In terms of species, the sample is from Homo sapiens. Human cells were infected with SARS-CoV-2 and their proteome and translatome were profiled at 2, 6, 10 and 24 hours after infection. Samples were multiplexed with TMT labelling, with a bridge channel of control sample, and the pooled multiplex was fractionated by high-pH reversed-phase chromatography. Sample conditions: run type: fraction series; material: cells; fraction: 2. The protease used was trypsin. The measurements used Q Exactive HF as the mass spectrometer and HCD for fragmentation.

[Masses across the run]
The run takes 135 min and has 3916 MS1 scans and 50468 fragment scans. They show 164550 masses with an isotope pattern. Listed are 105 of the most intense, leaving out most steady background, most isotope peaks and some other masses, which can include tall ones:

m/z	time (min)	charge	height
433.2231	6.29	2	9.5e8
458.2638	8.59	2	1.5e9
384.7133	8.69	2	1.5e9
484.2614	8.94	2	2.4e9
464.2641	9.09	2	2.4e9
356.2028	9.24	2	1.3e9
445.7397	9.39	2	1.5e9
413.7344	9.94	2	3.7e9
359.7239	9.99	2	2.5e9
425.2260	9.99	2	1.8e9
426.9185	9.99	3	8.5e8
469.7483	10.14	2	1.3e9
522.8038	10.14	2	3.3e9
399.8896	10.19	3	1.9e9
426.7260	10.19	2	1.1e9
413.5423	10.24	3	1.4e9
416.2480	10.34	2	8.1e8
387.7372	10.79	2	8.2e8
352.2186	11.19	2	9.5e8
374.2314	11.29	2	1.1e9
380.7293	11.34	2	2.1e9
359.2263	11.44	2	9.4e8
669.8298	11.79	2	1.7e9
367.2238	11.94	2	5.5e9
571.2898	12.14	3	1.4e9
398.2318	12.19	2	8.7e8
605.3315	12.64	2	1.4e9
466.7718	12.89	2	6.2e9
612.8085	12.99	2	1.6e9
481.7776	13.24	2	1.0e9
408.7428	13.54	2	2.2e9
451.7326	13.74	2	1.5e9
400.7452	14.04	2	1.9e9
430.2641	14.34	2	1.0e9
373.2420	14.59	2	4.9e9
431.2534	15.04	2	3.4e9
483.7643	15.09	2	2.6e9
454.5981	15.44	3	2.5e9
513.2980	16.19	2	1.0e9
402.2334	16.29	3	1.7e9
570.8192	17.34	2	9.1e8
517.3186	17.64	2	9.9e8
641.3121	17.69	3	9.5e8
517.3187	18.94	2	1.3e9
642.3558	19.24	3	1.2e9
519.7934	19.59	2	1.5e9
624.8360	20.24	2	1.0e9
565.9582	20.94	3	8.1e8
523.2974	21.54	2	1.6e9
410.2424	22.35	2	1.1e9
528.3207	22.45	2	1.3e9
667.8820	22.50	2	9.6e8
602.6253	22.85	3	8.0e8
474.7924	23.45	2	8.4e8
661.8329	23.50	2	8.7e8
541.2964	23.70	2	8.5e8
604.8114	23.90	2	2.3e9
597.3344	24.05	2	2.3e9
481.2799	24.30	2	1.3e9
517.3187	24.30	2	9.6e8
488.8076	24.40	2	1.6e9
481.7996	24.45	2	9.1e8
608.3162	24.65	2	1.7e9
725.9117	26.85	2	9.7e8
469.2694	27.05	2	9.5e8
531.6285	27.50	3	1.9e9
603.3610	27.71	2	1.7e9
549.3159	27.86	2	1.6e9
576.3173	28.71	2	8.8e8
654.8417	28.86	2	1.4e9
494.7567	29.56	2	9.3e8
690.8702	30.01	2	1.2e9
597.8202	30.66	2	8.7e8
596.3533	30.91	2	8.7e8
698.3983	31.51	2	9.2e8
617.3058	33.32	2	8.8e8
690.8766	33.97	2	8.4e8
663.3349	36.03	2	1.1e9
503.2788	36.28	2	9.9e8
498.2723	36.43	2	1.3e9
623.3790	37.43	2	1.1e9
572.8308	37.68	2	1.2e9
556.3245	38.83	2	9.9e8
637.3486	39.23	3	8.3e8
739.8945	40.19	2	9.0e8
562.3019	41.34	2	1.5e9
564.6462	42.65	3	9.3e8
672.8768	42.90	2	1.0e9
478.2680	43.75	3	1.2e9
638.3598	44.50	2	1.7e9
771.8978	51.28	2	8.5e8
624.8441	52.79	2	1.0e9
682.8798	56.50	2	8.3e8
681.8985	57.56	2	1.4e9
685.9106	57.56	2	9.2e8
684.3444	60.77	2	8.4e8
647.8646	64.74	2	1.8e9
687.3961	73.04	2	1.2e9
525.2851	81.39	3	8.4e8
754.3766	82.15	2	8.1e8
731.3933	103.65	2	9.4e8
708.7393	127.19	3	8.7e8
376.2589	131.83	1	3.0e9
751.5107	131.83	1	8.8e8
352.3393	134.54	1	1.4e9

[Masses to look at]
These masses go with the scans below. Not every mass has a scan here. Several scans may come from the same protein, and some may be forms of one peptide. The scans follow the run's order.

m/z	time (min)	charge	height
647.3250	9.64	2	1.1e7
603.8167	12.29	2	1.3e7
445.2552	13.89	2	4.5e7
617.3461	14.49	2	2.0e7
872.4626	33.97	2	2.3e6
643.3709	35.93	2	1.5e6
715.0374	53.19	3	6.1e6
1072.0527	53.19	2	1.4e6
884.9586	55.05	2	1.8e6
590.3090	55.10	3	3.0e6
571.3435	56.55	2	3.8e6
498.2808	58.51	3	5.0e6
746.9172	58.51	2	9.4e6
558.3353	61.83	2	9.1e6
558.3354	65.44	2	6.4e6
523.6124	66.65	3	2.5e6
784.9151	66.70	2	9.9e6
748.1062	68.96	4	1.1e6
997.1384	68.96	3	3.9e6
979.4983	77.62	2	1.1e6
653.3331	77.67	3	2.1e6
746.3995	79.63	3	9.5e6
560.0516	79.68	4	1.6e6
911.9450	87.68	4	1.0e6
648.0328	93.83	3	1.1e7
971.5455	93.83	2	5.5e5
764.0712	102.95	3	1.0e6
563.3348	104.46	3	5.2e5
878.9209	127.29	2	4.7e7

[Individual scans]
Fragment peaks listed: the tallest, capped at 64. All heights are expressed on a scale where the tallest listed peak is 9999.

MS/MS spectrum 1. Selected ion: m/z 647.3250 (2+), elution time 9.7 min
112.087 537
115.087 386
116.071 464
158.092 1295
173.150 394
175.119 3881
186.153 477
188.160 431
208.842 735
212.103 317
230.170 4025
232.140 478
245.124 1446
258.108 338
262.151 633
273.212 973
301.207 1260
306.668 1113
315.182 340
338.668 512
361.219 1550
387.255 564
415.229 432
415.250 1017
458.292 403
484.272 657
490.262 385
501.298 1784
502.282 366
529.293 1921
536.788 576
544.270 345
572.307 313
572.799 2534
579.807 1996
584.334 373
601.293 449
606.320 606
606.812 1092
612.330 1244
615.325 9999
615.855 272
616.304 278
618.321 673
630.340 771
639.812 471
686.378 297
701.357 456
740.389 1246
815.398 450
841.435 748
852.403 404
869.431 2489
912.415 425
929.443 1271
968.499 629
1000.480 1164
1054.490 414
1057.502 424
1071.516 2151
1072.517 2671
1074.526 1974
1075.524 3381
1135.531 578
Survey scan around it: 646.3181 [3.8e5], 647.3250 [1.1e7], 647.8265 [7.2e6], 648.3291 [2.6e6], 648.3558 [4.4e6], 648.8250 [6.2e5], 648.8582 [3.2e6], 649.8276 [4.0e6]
Assigned peaks: y1 +R (175.119); y2 +S (262.151); y3 +V (361.219); y4 +E (490.262); y5 +Q (618.321); b1 +[TMT6plex]-A (301.207); b2 +N (415.250); b3 +N (529.293); y1-NH3 (158.092); y2-NH3 (245.124); y5-NH3 (601.293); y6-CH4SO (701.357); y7-CH4SO (815.398); y8-CH4SO (929.443); b4-CH4SO (612.330); b5-CH4SO (740.389); b6-CH4SO (869.431); b7-CH4SO (968.499); a1 (273.212); a2 (387.255); a3 (501.298); p-CH4SO++ (615.325); Imm-R-NH3 (112.087); cleaved tag (230.170)
Possible identities:
1) [TMT6plex]-ANNM[Oxidation]QEVSR: 99%

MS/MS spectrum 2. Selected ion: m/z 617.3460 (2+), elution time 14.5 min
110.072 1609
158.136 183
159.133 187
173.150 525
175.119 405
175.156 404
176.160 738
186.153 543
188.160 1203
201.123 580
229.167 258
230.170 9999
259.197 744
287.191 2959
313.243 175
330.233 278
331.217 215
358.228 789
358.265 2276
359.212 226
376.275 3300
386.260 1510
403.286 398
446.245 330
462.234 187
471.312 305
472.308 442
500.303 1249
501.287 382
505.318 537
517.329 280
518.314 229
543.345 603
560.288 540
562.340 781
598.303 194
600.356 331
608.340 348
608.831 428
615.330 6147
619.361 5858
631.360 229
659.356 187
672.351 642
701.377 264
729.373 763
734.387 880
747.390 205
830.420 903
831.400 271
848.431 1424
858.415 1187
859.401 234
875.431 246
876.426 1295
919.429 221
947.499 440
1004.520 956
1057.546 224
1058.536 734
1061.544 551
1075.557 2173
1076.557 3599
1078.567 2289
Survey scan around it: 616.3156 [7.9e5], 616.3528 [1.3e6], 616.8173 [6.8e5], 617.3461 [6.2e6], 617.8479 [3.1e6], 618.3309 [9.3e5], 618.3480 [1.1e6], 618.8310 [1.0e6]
Assigned peaks: y1 +K[TMT6plex] (376.275); y2 +E (505.318); y3 +G (562.340); y4 +G (619.361); y5 +N[Deamidated] (734.387); y6 +N (848.431); y7 +V (947.499); b1 +[TMT6plex]-G (287.191); b2 +V (386.260); b3 +N (500.303); b4 +N[Deamidated] (615.330); b5 +G (672.351); b6 +G (729.373); b7 +E (858.415); y6-H2O (830.420); y6-NH3 (831.400); b4-NH3 (598.303); a1 (259.197); a2 (358.265); a3 (472.308); a6 (701.377); p-H2O++ (608.340); p-NH3++ (608.831); cleaved tag (230.170)
Possible identities:
1) [TMT6plex]-GVNN[Deamidated]GGEK[TMT6plex]: 99%

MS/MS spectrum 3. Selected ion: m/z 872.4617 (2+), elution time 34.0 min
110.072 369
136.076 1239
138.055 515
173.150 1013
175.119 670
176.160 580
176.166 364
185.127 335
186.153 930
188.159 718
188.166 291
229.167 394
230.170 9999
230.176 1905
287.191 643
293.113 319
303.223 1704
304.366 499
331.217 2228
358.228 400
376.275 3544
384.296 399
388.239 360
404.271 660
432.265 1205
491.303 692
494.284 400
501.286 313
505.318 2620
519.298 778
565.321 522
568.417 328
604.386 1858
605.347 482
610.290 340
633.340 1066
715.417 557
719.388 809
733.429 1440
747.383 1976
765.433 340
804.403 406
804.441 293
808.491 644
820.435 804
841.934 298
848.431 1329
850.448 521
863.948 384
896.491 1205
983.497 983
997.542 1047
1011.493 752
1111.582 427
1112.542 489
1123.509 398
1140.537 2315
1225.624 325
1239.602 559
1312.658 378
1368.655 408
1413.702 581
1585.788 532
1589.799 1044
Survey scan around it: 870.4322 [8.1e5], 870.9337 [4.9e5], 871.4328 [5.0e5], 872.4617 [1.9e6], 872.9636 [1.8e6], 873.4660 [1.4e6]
Assigned peaks: y1 +K[TMT6plex] (376.275); y2 +E (505.318); y3 +V (604.386); y4 +E (733.429); y5 +Y (896.491); y6 +T (997.542); y7 +N (1111.582); y8 +N (1225.624); y9 +S (1312.658); y10 +T (1413.702); b1 +[TMT6plex]-T (331.217); b2 +T (432.265); b3 +S (519.298); b4 +N (633.340); b5 +N (747.383); b6 +T (848.431); b7 +Y (1011.493); b8 +E (1140.537); b9 +V (1239.602); b10 +E (1368.655); y4-H2O (715.417); b3-H2O (501.286); b8-NH3 (1123.509); a1 (303.223); a2 (404.271); a3 (491.303); a4 (605.347); a5 (719.388); a6 (820.435); a7 (983.497); a8 (1112.542); p-NH3++ (863.948); internal YE (293.113); Imm-Y (136.076); cleaved tag (230.170)
Possible identities:
1) [TMT6plex]-TTSNNTYEVEK[TMT6plex]: 99%

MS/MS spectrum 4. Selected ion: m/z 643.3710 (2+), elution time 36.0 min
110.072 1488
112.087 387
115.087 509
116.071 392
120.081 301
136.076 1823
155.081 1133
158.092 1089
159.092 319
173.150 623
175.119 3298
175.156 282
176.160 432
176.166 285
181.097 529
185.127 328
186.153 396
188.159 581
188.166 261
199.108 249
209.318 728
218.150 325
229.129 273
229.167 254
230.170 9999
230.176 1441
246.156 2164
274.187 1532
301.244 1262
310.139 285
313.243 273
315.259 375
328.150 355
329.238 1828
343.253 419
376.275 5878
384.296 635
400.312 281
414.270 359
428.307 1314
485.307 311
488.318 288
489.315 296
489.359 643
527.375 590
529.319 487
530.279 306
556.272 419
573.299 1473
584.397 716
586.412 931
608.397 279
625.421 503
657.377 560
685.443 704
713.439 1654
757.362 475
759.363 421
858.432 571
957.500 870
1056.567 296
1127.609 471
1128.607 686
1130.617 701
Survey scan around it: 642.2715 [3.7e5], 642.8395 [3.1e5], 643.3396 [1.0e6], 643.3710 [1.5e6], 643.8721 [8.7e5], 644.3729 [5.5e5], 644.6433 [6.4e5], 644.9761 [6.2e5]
Assigned peaks: y1 +R (175.119); y2 +A (246.156); y5 +PTE (573.299); y7 +GE (759.363); y8 +V (858.432); y9 +V (957.500); b1 +[TMT6plex]-V (329.238); b2 +V (428.307); b3 +V (527.375); b4 +G (584.397); b5 +E (713.439); y1-NH3 (158.092); y2-NH3 (229.129); y5-NH3 (556.272); a1 (301.244); a2 (400.312); a5 (685.443); internal EPT-H2O (310.139); internal EPT (328.150); Imm-R-NH3 (112.087); cleaved tag (230.170)
Possible identities:
1) [TMT6plex]-VVVGEPTEAR: 99%

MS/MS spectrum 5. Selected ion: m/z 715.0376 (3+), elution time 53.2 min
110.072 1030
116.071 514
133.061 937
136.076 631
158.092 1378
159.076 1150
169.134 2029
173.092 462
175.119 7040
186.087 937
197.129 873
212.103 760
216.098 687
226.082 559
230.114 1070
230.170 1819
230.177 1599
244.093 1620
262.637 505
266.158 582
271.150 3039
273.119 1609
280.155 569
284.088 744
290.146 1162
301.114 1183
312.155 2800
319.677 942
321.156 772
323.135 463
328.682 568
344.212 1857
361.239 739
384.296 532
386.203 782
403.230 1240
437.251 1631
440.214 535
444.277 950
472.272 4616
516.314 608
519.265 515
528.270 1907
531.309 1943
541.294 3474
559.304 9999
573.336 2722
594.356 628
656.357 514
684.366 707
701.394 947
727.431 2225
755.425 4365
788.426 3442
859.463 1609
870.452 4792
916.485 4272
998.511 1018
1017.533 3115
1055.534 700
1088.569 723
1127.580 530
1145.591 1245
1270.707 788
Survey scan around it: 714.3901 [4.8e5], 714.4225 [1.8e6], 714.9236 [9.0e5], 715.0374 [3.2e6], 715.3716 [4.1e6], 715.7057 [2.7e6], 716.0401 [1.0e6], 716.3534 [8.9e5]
Assigned peaks: y1 +R (175.119); y2 +D (290.146); y3 +L (403.230); y4 +L (516.314); y5 +G (573.336); y6 +Q (701.394); y7 +S (788.426); y8 +A (859.463); y9 +G (916.485); y10 +T (1017.533); y11 +A (1088.569); y12 +G (1145.591); b1 +[TMT6plex]-N (344.212); b2 +Q (472.272); b3 +S (559.304); b4 +P (656.357); b5 +V (755.425); b6 +D (870.452); b7 +Q (998.511); b8 +G (1055.534); y1-NH3 (158.092); y2-NH3 (273.119); y3-NH3 (386.203); y6-NH3 (684.366); y12-H2O (1127.580); b3-H2O (541.294); a2 (444.277); a3 (531.309); a5 (727.431); internal TG (159.076); internal PV-CO (169.134); internal AT (173.092); internal QG (186.087); internal PV (197.129); internal GAT-H2O (212.103); internal QS (216.098); internal GAT (230.114); internal DQ (244.093); internal DQG (301.114); internal PVD (312.155); internal PVDQ (440.214); cleaved tag (230.170)
Possible identities:
1) [TMT6plex]-NQSPVDQGATGASQGLLDR: 99%

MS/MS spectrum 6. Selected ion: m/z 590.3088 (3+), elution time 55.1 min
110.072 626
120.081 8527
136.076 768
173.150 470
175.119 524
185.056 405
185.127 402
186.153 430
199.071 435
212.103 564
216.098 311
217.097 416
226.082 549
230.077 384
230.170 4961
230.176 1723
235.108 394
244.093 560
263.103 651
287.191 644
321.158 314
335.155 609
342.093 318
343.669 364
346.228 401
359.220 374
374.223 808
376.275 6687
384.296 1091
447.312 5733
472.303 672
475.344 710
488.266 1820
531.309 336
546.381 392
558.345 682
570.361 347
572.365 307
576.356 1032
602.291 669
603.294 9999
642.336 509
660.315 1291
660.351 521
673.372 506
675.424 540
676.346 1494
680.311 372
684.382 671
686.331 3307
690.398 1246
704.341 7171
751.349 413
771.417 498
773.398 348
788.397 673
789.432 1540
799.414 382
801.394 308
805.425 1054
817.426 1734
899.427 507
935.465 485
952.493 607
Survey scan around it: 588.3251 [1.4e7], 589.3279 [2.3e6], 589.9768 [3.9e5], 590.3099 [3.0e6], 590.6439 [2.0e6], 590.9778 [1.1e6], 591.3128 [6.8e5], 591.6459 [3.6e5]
Assigned peaks: y1 +K[TMT6plex] (376.275); y2 +A (447.312); y3 +E (576.356); y4 +N (690.398); y5 +D (805.425); y6 +F (952.493); b1 +[TMT6plex]-G (287.191); b2 +S (374.223); b3 +N (488.266); b4 +D (603.294); b5 +T (704.341); b6 +I (817.426); y3-H2O (558.345); y4-NH3 (673.372); y5-NH3 (788.397); y6-NH3 (935.465); b5-H2O (686.331); b6-H2O (799.414); a2 (346.228); a5 (676.346); a6 (789.432); internal NE-CO (216.098); internal NE-H2O (226.082); internal ND (230.077); internal FD-CO (235.108); internal NE (244.093); internal FD (263.103); Imm-F (120.081); cleaved tag (230.170)
Possible identities:
1) [TMT6plex]-GSNDTIFDNEAK[TMT6plex]: 99%

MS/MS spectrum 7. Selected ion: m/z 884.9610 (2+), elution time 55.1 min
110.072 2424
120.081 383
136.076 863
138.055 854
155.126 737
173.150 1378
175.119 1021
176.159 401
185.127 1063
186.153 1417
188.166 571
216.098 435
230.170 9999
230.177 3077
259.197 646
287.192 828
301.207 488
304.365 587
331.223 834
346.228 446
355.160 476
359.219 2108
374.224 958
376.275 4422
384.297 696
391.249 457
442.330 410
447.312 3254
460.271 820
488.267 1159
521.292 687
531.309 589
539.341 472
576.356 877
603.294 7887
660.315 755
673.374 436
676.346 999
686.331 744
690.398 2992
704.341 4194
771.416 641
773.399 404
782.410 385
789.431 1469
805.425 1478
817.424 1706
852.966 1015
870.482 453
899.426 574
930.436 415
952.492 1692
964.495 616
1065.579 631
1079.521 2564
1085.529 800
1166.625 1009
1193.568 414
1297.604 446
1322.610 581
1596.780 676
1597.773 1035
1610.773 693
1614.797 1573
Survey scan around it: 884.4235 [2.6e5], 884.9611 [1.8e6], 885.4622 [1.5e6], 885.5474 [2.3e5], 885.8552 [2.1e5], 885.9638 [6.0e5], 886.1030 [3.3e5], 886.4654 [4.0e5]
Same neutral mass as scan 6, at another charge and at about the same time. The peaks in common include scan 6's b5, b6, y1, y2, y3, y4, y5 and y6.
Assigned peaks: y1 +K[TMT6plex] (376.275); y2 +A (447.312); y3 +E (576.356); y4 +N (690.398); y5 +D (805.425); y6 +F (952.492); y7 +I (1065.579); y8 +T (1166.625); b1 +[TMT6plex]-G (287.192); b2 +S (374.224); b3 +N (488.267); b4 +D (603.294); b5 +T (704.341); b6 +I (817.424); b7 +F (964.495); b8 +D (1079.521); b9 +N (1193.568); b10 +E (1322.610); y4-NH3 (673.374); b5-H2O (686.331); a1 (259.197); a2 (346.228); a3 (460.271); a5 (676.346); a6 (789.431); Imm-F (120.081); cleaved tag (230.170)
Possible identities:
1) [TMT6plex]-GSNDTIFDNEAK[TMT6plex]: 99%

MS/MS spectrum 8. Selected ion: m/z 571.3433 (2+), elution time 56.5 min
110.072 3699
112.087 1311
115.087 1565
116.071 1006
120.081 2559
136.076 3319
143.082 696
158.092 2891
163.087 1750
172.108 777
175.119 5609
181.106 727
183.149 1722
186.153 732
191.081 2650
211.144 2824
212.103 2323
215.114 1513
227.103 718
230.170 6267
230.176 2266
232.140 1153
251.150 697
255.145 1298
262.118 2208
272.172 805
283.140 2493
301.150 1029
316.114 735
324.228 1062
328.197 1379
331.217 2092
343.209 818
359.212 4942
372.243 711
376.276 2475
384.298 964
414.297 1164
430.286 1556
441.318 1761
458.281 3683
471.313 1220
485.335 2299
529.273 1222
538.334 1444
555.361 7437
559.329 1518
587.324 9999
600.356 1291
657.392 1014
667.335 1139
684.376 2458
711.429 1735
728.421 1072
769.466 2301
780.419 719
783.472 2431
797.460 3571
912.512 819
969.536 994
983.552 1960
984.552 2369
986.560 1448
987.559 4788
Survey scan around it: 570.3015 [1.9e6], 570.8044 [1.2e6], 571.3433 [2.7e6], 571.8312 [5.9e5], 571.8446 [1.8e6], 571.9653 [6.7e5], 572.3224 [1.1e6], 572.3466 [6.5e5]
Assigned peaks: y1 +R (175.119); y2 +G (232.140); y5 +PLL (555.361); y7 +VE (783.472); b1 +[TMT6plex]-E (359.212); b2 +V (458.281); b3 +E (587.324); b4 +P (684.376); b5 +L (797.460); y1-NH3 (158.092); y2-NH3 (215.114); y3-NH3 (328.197); y5-NH3 (538.334); a1 (331.217); a2 (430.286); a3 (559.329); a5 (769.466); internal PLL (324.228); Imm-R-NH3 (112.087); cleaved tag (230.170)
Possible identities:
1) [TMT6plex]-EVEPLLGR: 99%

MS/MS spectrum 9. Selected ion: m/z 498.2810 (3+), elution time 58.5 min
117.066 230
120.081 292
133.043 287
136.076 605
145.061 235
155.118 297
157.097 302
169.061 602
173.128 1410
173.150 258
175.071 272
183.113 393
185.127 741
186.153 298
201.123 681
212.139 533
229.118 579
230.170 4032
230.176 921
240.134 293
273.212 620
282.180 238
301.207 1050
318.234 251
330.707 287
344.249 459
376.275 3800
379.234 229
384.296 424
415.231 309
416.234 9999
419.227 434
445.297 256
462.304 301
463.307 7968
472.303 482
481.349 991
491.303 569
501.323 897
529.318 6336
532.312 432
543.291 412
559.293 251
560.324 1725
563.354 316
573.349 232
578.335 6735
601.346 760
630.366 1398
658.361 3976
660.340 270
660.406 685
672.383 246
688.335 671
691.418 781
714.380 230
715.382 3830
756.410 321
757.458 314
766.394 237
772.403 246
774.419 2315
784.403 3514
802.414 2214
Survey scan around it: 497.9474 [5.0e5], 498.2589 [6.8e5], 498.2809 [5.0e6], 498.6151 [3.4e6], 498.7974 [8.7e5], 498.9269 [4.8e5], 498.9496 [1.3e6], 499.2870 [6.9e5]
Assigned peaks: y1 +K[TMT6plex] (376.275); y2 +S (463.307); y3 +D (578.335); y4 +L (691.418); b1 +[TMT6plex]-A (301.207); b2 +D (416.234); b3 +L (529.318); b4 +E (658.361); b5 +G (715.382); b6 +S (802.414); y2-H2O (445.297); y3-H2O (560.324); b6-H2O (784.403); a1 (273.212); a3 (501.323); a4 (630.366); a6 (774.419); internal GS-CO (117.066); internal GS (145.061); internal SL-CO (173.128); internal SL-H2O (183.113); internal SL (201.123); internal DL (229.118); cleaved tag (230.170)
Possible identities:
1) [TMT6plex]-ADLEGSLDSK[TMT6plex]: 99%

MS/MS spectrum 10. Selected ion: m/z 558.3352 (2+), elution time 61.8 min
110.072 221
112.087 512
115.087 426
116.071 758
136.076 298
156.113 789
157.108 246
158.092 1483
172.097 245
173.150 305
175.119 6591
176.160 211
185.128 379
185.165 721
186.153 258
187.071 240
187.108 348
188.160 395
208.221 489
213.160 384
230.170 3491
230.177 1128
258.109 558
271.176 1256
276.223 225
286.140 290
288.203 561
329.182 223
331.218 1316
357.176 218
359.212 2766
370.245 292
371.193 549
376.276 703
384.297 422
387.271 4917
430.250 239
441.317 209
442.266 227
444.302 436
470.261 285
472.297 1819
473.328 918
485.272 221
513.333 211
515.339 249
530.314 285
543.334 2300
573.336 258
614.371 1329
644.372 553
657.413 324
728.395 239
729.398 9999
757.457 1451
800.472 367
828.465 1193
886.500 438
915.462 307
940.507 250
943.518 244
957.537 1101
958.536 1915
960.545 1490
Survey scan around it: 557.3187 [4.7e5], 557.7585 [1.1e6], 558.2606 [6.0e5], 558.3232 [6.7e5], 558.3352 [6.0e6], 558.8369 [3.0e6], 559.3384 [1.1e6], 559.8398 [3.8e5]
Assigned peaks: y1 +R (175.119); y2 +L (288.203); y3 +V (387.271); y5 +AD (573.336); y6 +A (644.372); y7 +L (757.457); b1 +[TMT6plex]-E (359.212); b2 +L (472.297); b3 +A (543.334); b4 +A (614.371); b5 +D (729.398); b6 +V (828.465); y1-H2O (157.108); y1-NH3 (158.092); y2-NH3 (271.176); y3-NH3 (370.245); y4-NH3 (485.272); a1 (331.218); a2 (444.302); a3 (515.339); a6 (800.472); internal LA (185.128); internal VL-CO (185.165); internal AD (187.071); internal VL (213.160); internal AAD (258.109); internal ADV (286.140); internal AADV (357.176); internal LAAD (371.193); Imm-R-NH3 (112.087); cleaved tag (230.170)
Possible identities:
1) [TMT6plex]-ELAADVLR: 99%

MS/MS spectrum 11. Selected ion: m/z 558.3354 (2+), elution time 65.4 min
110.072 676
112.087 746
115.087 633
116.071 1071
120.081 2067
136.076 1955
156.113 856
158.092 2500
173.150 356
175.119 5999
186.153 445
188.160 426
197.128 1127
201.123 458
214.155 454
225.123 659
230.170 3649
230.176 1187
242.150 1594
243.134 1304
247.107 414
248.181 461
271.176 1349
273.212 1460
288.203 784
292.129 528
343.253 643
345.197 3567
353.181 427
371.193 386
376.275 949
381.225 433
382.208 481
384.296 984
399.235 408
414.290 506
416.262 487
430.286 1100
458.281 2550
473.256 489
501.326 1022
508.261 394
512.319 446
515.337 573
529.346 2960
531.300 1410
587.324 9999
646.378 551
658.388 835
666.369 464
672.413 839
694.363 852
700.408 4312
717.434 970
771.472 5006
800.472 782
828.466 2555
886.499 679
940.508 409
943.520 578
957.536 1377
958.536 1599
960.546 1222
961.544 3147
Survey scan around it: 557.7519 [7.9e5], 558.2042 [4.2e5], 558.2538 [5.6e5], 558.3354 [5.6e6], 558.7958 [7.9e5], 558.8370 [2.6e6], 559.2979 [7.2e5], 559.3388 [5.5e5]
Assigned peaks: y1 +R (175.119); y2 +I (288.203); y3 +Q (416.262); y4 +L (529.346); y5 +E (658.388); y6 +I (771.472); b1 +[TMT6plex]-D (345.197); b2 +I (458.281); b3 +E (587.324); b4 +L (700.408); b5 +Q (828.466); y1-NH3 (158.092); y2-NH3 (271.176); y3-NH3 (399.235); y4-NH3 (512.319); a2 (430.286); a4 (672.413); a5 (800.472); internal LQ-CO (214.155); internal IE-H2O (225.123); internal LQ (242.150); internal IE (243.134); internal ELQ-H2O (353.181); internal ELQ (371.193); Imm-R-NH3 (112.087); cleaved tag (230.170)
Possible identities:
1) [TMT6plex]-DIELQIR: 99%

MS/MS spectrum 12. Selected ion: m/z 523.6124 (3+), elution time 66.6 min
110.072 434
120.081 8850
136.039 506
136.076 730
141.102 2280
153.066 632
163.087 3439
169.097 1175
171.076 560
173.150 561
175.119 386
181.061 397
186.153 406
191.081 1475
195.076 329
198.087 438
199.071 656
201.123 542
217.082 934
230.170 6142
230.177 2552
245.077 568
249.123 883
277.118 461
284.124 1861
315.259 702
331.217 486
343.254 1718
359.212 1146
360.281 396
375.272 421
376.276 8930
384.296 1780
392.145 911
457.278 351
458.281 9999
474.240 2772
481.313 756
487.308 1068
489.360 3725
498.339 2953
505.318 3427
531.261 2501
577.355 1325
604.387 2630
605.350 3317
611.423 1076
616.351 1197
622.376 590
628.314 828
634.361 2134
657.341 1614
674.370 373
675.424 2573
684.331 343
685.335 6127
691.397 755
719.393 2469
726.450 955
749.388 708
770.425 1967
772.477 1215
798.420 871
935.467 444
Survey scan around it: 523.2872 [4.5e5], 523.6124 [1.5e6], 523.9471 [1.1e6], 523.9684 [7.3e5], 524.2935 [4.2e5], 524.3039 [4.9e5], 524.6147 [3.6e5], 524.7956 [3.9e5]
Assigned peaks: y1 +K[TMT6plex] (376.276); y2 +E (505.318); y3 +E (634.361); y4 +D (749.388); b1 +[TMT6plex]-L (343.254); b2 +D (458.281); b3 +F (605.350); b4 +N (719.393); b6 +TD (935.467); y2-H2O (487.308); y3-H2O (616.351); a1 (315.259); a3 (577.355); a4 (691.397); internal TD-H2O (199.071); internal TD (217.082); internal DE (245.077); Imm-F (120.081); cleaved tag (230.170)
Possible identities:
1) [TMT6plex]-LDFNTDEEK[TMT6plex]: 99%

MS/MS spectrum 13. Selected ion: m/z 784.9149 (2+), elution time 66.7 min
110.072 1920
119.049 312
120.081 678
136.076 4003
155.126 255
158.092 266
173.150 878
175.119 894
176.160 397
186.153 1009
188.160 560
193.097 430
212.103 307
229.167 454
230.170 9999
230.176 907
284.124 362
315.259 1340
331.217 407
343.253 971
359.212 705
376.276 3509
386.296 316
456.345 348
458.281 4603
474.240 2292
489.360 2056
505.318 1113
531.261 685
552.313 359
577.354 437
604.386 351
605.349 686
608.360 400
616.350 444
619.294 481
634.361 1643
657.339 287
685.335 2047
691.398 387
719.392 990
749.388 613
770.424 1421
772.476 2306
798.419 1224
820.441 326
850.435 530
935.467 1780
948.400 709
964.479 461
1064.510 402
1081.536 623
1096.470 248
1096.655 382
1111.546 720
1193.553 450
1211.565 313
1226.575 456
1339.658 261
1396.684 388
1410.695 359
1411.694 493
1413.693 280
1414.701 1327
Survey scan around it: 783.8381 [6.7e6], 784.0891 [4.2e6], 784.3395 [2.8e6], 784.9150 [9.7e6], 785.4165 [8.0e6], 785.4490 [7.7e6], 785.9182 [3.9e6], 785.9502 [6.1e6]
The same neutral mass as scan 12, at another charge and at about the same time. Shared peaks include that scan's b2, b3, b4, b6, y1, y2, y3 and y4.
Assigned peaks: y1 +K[TMT6plex] (376.276); y2 +E (505.318); y3 +E (634.361); y4 +D (749.388); y5 +T (850.435); y6 +N (964.479); y7 +F (1111.546); y8 +D (1226.575); b1 +[TMT6plex]-L (343.253); b2 +D (458.281); b3 +F (605.349); b4 +N (719.392); b5 +T (820.441); b6 +D (935.467); b7 +E (1064.510); b8 +E (1193.553); y3-H2O (616.350); a1 (315.259); a3 (577.354); a4 (691.398); Imm-F (120.081); cleaved tag (230.170)
Possible identities:
1) [TMT6plex]-LDFNTDEEK[TMT6plex]: 99%

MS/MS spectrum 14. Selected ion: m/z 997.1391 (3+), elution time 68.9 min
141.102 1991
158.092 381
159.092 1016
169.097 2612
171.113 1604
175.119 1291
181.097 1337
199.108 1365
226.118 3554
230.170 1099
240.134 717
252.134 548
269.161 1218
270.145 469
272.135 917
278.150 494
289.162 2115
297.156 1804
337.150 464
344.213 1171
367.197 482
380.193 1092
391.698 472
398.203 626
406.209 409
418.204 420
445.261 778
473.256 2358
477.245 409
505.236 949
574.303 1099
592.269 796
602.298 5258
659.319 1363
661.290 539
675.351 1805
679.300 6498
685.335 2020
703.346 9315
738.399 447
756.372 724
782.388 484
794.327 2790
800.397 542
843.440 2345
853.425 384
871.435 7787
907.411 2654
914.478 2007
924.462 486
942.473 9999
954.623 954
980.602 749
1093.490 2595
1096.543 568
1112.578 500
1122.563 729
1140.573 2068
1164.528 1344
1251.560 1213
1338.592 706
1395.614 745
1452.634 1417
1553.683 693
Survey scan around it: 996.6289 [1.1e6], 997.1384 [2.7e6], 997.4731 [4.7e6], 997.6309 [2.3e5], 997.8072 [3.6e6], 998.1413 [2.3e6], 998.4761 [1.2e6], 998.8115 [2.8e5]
Assigned peaks: y1 +R (175.119); y2 +N (289.162); y3 +E (418.204); y4 +S (505.236); y5 +S (592.269); y6 +S (679.300); y7 +D (794.327); y8 +L (907.411); y9 +W (1093.490); y10 +A (1164.528); y11 +S (1251.560); y12 +S (1338.592); y13 +G (1395.614); y14 +G (1452.634); y15 +T (1553.683); b1 +[TMT6plex]-N (344.213); b2 +E (473.256); b3 +E (602.298); b4 +T (703.346); b5 +P (800.397); b6 +A (871.435); b7 +A (942.473); b9 +PT (1140.573); y1-NH3 (158.092); y2-NH3 (272.135); y6-H2O (661.290); b4-H2O (685.335); b5-H2O (782.388); b6-H2O (853.425); b7-H2O (924.462); b9-H2O (1122.563); a2 (445.261); a3 (574.303); a4 (675.351); a6 (843.440); a7 (914.478); a9 (1112.578); internal PA-CO (141.102); internal PA (169.097); internal TP-CO (171.113); internal TP-H2O (181.097); internal TP (199.108); internal PAG (226.118); internal PAA (240.134); internal TPA-H2O (252.134); internal TPA (270.145); internal PAGA (297.156); internal APTP (367.197); internal PAGAT (398.203); Imm-W (159.092); cleaved tag (230.170)
Possible identities:
1) [TMT6plex]-NEETPAAPTPAGATGGSSAWLDSSSENR: 99%

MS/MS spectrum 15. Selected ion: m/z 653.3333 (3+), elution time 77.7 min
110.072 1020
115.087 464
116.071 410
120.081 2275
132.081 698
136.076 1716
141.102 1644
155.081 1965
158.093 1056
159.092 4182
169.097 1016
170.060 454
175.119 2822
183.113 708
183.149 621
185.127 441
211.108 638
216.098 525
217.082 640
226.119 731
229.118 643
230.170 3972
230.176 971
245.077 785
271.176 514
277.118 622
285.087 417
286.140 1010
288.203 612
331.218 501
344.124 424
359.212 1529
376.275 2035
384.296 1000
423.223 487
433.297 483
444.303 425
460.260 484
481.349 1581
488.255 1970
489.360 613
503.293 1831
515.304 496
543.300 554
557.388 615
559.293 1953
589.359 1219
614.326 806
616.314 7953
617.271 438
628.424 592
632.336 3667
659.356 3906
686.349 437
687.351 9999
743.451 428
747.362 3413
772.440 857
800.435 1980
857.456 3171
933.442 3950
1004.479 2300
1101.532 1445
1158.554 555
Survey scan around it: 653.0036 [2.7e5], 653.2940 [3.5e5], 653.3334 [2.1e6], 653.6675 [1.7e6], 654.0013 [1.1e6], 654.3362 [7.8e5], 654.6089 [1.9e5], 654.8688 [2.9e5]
Assigned peaks: y1 +R (175.119); y2 +L (288.203); y4 +SQ (503.293); y5 +E (632.336); y6 +D (747.362); y7 +W (933.442); y8 +A (1004.479); y9 +P (1101.532); y10 +G (1158.554); b1 +[TMT6plex]-E (359.212); b2 +E (488.255); b3 +A (559.293); b4 +G (616.314); b5 +A (687.351); b6 +L (800.435); b7 +G (857.456); y1-NH3 (158.093); y2-NH3 (271.176); y5-H2O (614.326); a1 (331.218); a2 (460.260); a5 (659.356); a6 (772.440); internal PA-CO (141.102); internal GP (155.081); internal PA (169.097); internal AL (185.127); internal SQ (216.098); internal ES (217.082); internal GPA (226.119); internal DE (245.077); Imm-W (159.092); cleaved tag (230.170)
Possible identities:
1) [TMT6plex]-EEAGALGPAWDESQLR: 99%

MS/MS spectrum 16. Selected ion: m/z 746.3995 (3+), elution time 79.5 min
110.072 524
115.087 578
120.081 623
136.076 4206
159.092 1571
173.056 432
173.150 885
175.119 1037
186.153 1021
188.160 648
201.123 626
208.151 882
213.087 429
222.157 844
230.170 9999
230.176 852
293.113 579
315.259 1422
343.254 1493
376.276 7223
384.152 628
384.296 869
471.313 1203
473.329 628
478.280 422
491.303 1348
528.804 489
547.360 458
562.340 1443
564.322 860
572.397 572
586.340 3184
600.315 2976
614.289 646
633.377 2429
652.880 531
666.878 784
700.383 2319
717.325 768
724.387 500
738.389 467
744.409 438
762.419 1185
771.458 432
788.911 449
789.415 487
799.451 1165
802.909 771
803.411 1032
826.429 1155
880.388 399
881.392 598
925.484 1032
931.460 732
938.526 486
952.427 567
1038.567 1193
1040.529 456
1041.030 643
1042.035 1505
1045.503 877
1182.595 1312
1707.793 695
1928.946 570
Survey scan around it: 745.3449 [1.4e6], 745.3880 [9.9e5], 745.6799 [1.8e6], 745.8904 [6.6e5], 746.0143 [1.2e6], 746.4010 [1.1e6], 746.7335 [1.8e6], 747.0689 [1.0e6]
Assigned peaks: y1 +K[TMT6plex] (376.276); y2 +D (491.303); y3 +A (562.340); y4 +A (633.377); y5 +E (762.419); y6 +Y (925.484); y7 +L (1038.567); y12++ (826.429); b1 +[TMT6plex]-L (343.254); b2 +Q (471.313); b3 +D (586.340); b4 +N (700.383); b5 +V (799.451); b6++ +R (478.280); b8++ +ED (600.315); b10++ +LY (738.389); b11++ +E (802.909); b14++ +AAD (931.460); y5-H2O (744.409); b6-NH3 (938.526); b8-NH3 (1182.595); a1 (315.259); a5 (771.458); internal YE (293.113); Imm-Y (136.076); cleaved tag (230.170); b11++ M+1 (803.411)
Possible identities:
1) [TMT6plex]-LQDNVREDLYEAADK[TMT6plex]: 99%

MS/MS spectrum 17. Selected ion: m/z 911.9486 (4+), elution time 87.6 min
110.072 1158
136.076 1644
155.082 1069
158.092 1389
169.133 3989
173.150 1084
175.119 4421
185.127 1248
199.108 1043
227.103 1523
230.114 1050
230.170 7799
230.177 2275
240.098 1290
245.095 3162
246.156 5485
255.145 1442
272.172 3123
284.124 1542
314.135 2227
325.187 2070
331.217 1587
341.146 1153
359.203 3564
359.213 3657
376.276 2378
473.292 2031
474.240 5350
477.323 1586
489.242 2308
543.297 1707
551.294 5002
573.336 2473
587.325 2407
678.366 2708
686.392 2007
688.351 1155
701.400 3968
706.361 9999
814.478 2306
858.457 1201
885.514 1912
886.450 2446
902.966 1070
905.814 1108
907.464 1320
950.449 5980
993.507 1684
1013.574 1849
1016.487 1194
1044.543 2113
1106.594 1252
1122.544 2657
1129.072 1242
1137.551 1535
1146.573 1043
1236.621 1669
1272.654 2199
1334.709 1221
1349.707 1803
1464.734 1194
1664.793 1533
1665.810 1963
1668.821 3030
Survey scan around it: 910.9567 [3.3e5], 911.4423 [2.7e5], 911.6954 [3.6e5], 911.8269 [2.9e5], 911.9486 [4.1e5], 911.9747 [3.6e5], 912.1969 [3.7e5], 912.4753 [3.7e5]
Assigned peaks: y1 +R (175.119); y2 +P (272.172); y3 +S (359.203); y5 +TL (573.336); y6 +Q (701.400); y7 +L (814.478); y8 +A (885.514); y9 +Q (1013.574); b1 +[TMT6plex]-E (359.213); b3 +PS (543.297); b4 +Y (706.361); b6 +PM[Oxidation] (950.449); b8 +PV (1146.573); y1-NH3 (158.092); y2-NH3 (255.145); b4-H2O (688.351); b6-CH4SO (886.450); a1 (331.217); a4 (678.366); internal PGE (284.124); internal PES (314.135); internal PVQ (325.187); Imm-Y (136.076); cleaved tag (230.170)
Possible identities:
1) [TMT6plex]-EPSYPM[Oxidation]PVQETQAPESPGENSEQALQTLSPR with an M+2 precursor: 80%
2) something unlisted: 20%

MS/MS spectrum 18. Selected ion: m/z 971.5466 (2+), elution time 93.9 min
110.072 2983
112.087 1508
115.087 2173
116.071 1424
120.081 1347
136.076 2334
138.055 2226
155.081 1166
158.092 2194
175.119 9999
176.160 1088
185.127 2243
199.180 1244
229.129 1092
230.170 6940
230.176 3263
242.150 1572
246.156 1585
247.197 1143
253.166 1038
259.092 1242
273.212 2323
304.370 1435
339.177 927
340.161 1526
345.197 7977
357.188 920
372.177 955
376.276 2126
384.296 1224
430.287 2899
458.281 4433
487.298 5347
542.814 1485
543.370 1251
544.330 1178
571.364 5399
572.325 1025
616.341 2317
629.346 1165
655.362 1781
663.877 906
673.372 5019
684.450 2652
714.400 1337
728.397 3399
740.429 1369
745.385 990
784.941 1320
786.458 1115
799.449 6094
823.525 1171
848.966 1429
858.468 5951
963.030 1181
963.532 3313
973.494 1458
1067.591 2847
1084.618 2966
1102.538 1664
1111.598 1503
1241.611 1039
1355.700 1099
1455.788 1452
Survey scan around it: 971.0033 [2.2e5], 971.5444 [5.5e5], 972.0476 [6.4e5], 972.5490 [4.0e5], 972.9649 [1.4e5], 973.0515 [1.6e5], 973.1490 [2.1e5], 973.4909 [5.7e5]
Assigned peaks: y1 +R (175.119); y2 +A (246.156); y4 +LQ (487.298); y5 +E (616.341); y6 +E (745.385); y7 +L (858.468); y8 +D (973.494); y9 +E (1102.538); y13++ (799.449); b1 +[TMT6plex]-D (345.197); b2 +I (458.281); b3 +I (571.364); b4 +L (684.450); b7 +RED (1084.618); b7++ (542.814); b9++ +LE (663.877); b10 +E (1455.788); b10++ (728.397); b11++ +L (784.941); b12++ +Q (848.966); y1-NH3 (158.092); y2-NH3 (229.129); y3-NH3 (357.188); y10-NH3 (1241.611); b5-NH3 (823.525); b7-NH3 (1067.591); b9-NH3++ (655.362); a2 (430.287); a3 (543.370); p-NH3++ (963.030); internal LQ (242.150); internal EE (259.092); internal LEE (372.177); Imm-R-NH3 (112.087); cleaved tag (230.170)
Possible identities:
1) [TMT6plex]-DIILREDLEELQAR: 99%

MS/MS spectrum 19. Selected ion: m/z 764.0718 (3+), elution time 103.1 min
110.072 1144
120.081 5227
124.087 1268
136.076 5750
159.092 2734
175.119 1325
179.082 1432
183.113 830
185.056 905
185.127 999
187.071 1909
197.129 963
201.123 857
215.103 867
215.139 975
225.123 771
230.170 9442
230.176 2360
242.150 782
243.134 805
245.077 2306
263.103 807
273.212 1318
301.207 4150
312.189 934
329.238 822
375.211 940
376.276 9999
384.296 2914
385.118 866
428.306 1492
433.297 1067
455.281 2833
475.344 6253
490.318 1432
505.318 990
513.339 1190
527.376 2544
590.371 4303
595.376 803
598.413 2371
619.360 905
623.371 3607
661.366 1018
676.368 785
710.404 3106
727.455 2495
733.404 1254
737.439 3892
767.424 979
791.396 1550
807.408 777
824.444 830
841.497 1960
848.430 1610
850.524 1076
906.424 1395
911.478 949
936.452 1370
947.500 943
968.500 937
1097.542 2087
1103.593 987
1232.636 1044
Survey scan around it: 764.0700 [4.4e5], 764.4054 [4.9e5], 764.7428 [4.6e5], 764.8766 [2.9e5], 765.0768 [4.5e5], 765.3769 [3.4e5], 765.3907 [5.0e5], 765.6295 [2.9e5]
Assigned peaks: no ion series assigned
Possible identities: unassigned

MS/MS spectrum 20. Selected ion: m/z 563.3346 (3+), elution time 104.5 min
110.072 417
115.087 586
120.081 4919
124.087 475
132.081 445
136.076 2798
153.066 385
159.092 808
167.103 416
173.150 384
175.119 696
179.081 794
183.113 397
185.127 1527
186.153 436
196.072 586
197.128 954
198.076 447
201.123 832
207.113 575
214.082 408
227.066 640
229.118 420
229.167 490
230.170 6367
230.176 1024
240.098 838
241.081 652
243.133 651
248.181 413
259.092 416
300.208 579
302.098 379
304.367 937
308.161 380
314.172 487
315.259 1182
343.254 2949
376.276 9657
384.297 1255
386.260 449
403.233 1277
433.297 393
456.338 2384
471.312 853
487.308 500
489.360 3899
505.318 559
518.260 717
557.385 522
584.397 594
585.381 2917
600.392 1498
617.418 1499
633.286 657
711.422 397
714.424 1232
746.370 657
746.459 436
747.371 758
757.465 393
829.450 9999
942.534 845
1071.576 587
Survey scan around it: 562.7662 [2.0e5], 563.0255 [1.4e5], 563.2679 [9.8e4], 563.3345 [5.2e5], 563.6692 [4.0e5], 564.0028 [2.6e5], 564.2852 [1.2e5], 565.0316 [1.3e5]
Assigned peaks: y1 +K[TMT6plex] (376.276); y2 +I (489.360); y3 +Q (617.418); y4 +E (746.459); b1 +[TMT6plex]-I (343.254); b2 +L (456.338); b3 +E (585.381); b4 +E (714.424); b5 +D (829.450); b6 +L (942.534); b7 +E (1071.576); y3-NH3 (600.392); a1 (315.259); a3 (557.385); internal DL-CO (201.123); internal DL (229.118); internal EE-H2O (241.081); internal LE (243.133); internal EE (259.092); cleaved tag (230.170)
Possible identities:
1) [TMT6plex]-ILEEDLEQIK[TMT6plex]: 99%

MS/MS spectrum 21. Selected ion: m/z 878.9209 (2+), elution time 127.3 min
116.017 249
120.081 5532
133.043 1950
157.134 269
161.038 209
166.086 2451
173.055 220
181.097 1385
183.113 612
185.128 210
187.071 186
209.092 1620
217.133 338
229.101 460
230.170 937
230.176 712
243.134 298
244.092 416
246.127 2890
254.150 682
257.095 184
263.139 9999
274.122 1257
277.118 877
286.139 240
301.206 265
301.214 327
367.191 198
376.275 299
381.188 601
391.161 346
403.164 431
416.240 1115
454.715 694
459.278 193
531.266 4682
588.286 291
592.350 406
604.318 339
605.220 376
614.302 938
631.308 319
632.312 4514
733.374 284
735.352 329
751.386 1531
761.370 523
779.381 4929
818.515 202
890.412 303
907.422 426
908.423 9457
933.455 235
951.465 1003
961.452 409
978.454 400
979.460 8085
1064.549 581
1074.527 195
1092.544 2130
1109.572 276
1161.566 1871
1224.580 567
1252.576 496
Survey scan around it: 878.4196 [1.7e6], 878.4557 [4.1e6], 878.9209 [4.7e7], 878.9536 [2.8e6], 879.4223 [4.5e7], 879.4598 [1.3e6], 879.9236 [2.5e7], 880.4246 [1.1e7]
Assigned peaks: y1 +F (166.086); y2 +P (263.139); y8 (978.454); b1 +[TMT6plex]-A (301.206); b2 +D (416.240); b3 +D (531.266); b4 +T (632.312); b5 +F (779.381); b6 +E (908.423); b7 +A (979.460); b8 +L (1092.544); b9 +C[Carbamidomethyl] (1252.576); b4-H2O (614.302); b5-H2O (761.370); b6-H2O (890.412); b7-H2O (961.452); b8-H2O (1074.527); a4 (604.318); a5 (751.386); a7 (951.465); a8 (1064.549); a9 (1224.580); internal AL-CO (157.134); internal AL (185.128); internal IE (243.134); internal LC[Carbamidomethyl]-CO (246.127); internal LC[Carbamidomethyl] (274.122); internal FE (277.118); internal C[Carbamidomethyl]IE (403.164); Imm-F (120.081); Imm-C(cam) (133.043); cleaved tag (230.170)
Possible identities:
1) [TMT6plex]-ADDTFEALC[Carbamidomethyl]IEPF: 99%

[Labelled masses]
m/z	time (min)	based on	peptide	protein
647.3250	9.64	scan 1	[TMT6plex]-ANNM[Oxidation]QEVSR	CLPB
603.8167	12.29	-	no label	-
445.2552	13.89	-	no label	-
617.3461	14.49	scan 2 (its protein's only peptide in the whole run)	[TMT6plex]-GVNN[Deamidated]GGEK[TMT6plex]	PBDC1 (rests on one peptide)
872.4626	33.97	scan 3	[TMT6plex]-TTSNNTYEVEK[TMT6plex]	POLR3A
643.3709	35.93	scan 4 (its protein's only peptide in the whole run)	[TMT6plex]-VVVGEPTEAR	SLC45A3 (rests on one peptide)
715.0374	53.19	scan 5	[TMT6plex]-NQSPVDQGATGASQGLLDR	SDC1
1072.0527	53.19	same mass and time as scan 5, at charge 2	[TMT6plex]-NQSPVDQGATGASQGLLDR	SDC1
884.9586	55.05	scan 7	[TMT6plex]-GSNDTIFDNEAK[TMT6plex]	PITPNC1
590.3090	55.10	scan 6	[TMT6plex]-GSNDTIFDNEAK[TMT6plex]	PITPNC1
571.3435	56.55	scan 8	[TMT6plex]-EVEPLLGR	POLR3A
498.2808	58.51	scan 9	[TMT6plex]-ADLEGSLDSK[TMT6plex]	LARS2
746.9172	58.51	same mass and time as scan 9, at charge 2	[TMT6plex]-ADLEGSLDSK[TMT6plex]	LARS2
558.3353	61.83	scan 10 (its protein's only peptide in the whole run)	[TMT6plex]-ELAADVLR	DDC (rests on one peptide)
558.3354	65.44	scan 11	[TMT6plex]-DIELQIR	DNM1L
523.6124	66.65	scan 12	[TMT6plex]-LDFNTDEEK[TMT6plex]	MTREX
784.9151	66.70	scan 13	[TMT6plex]-LDFNTDEEK[TMT6plex]	MTREX
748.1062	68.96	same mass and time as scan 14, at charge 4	[TMT6plex]-NEETPAAPTPAGATGGSSAWLDSSSENR	MAVS
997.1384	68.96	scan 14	[TMT6plex]-NEETPAAPTPAGATGGSSAWLDSSSENR	MAVS
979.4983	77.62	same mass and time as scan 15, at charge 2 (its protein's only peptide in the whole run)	[TMT6plex]-EEAGALGPAWDESQLR	HIF1AN (rests on one peptide)
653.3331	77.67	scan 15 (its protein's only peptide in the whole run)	[TMT6plex]-EEAGALGPAWDESQLR	HIF1AN (rests on one peptide)
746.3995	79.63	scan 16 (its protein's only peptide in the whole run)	[TMT6plex]-LQDNVREDLYEAADK[TMT6plex]	PTGES2 (rests on one peptide)
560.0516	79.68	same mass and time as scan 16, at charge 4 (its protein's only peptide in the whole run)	[TMT6plex]-LQDNVREDLYEAADK[TMT6plex]	PTGES2 (rests on one peptide)
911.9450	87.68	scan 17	[TMT6plex]-EPSYPM[Oxidation]PVQETQAPESPGENSEQALQTLSPR with an M+2 precursor (uncertain)	MAVS, if the peptide is right
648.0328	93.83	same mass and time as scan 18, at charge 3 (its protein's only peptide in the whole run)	[TMT6plex]-DIILREDLEELQAR	CYB5R1 (rests on one peptide)
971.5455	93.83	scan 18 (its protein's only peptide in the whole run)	[TMT6plex]-DIILREDLEELQAR	CYB5R1 (rests on one peptide)
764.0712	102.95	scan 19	no label	-
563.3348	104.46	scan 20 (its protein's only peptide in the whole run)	[TMT6plex]-ILEEDLEQIK[TMT6plex]	CEP250 (rests on one peptide)
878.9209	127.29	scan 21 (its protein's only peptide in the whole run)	[TMT6plex]-ADDTFEALC[Carbamidomethyl]IEPF	ELOB (rests on one peptide)

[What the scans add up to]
- Scans 3 and 8: 2 peptides of DNA-directed RNA polymerase III subunit RPC1 (POLR3A, O14802). These scans cover residues 206-213 and 1246-1256 of its 1390 residues.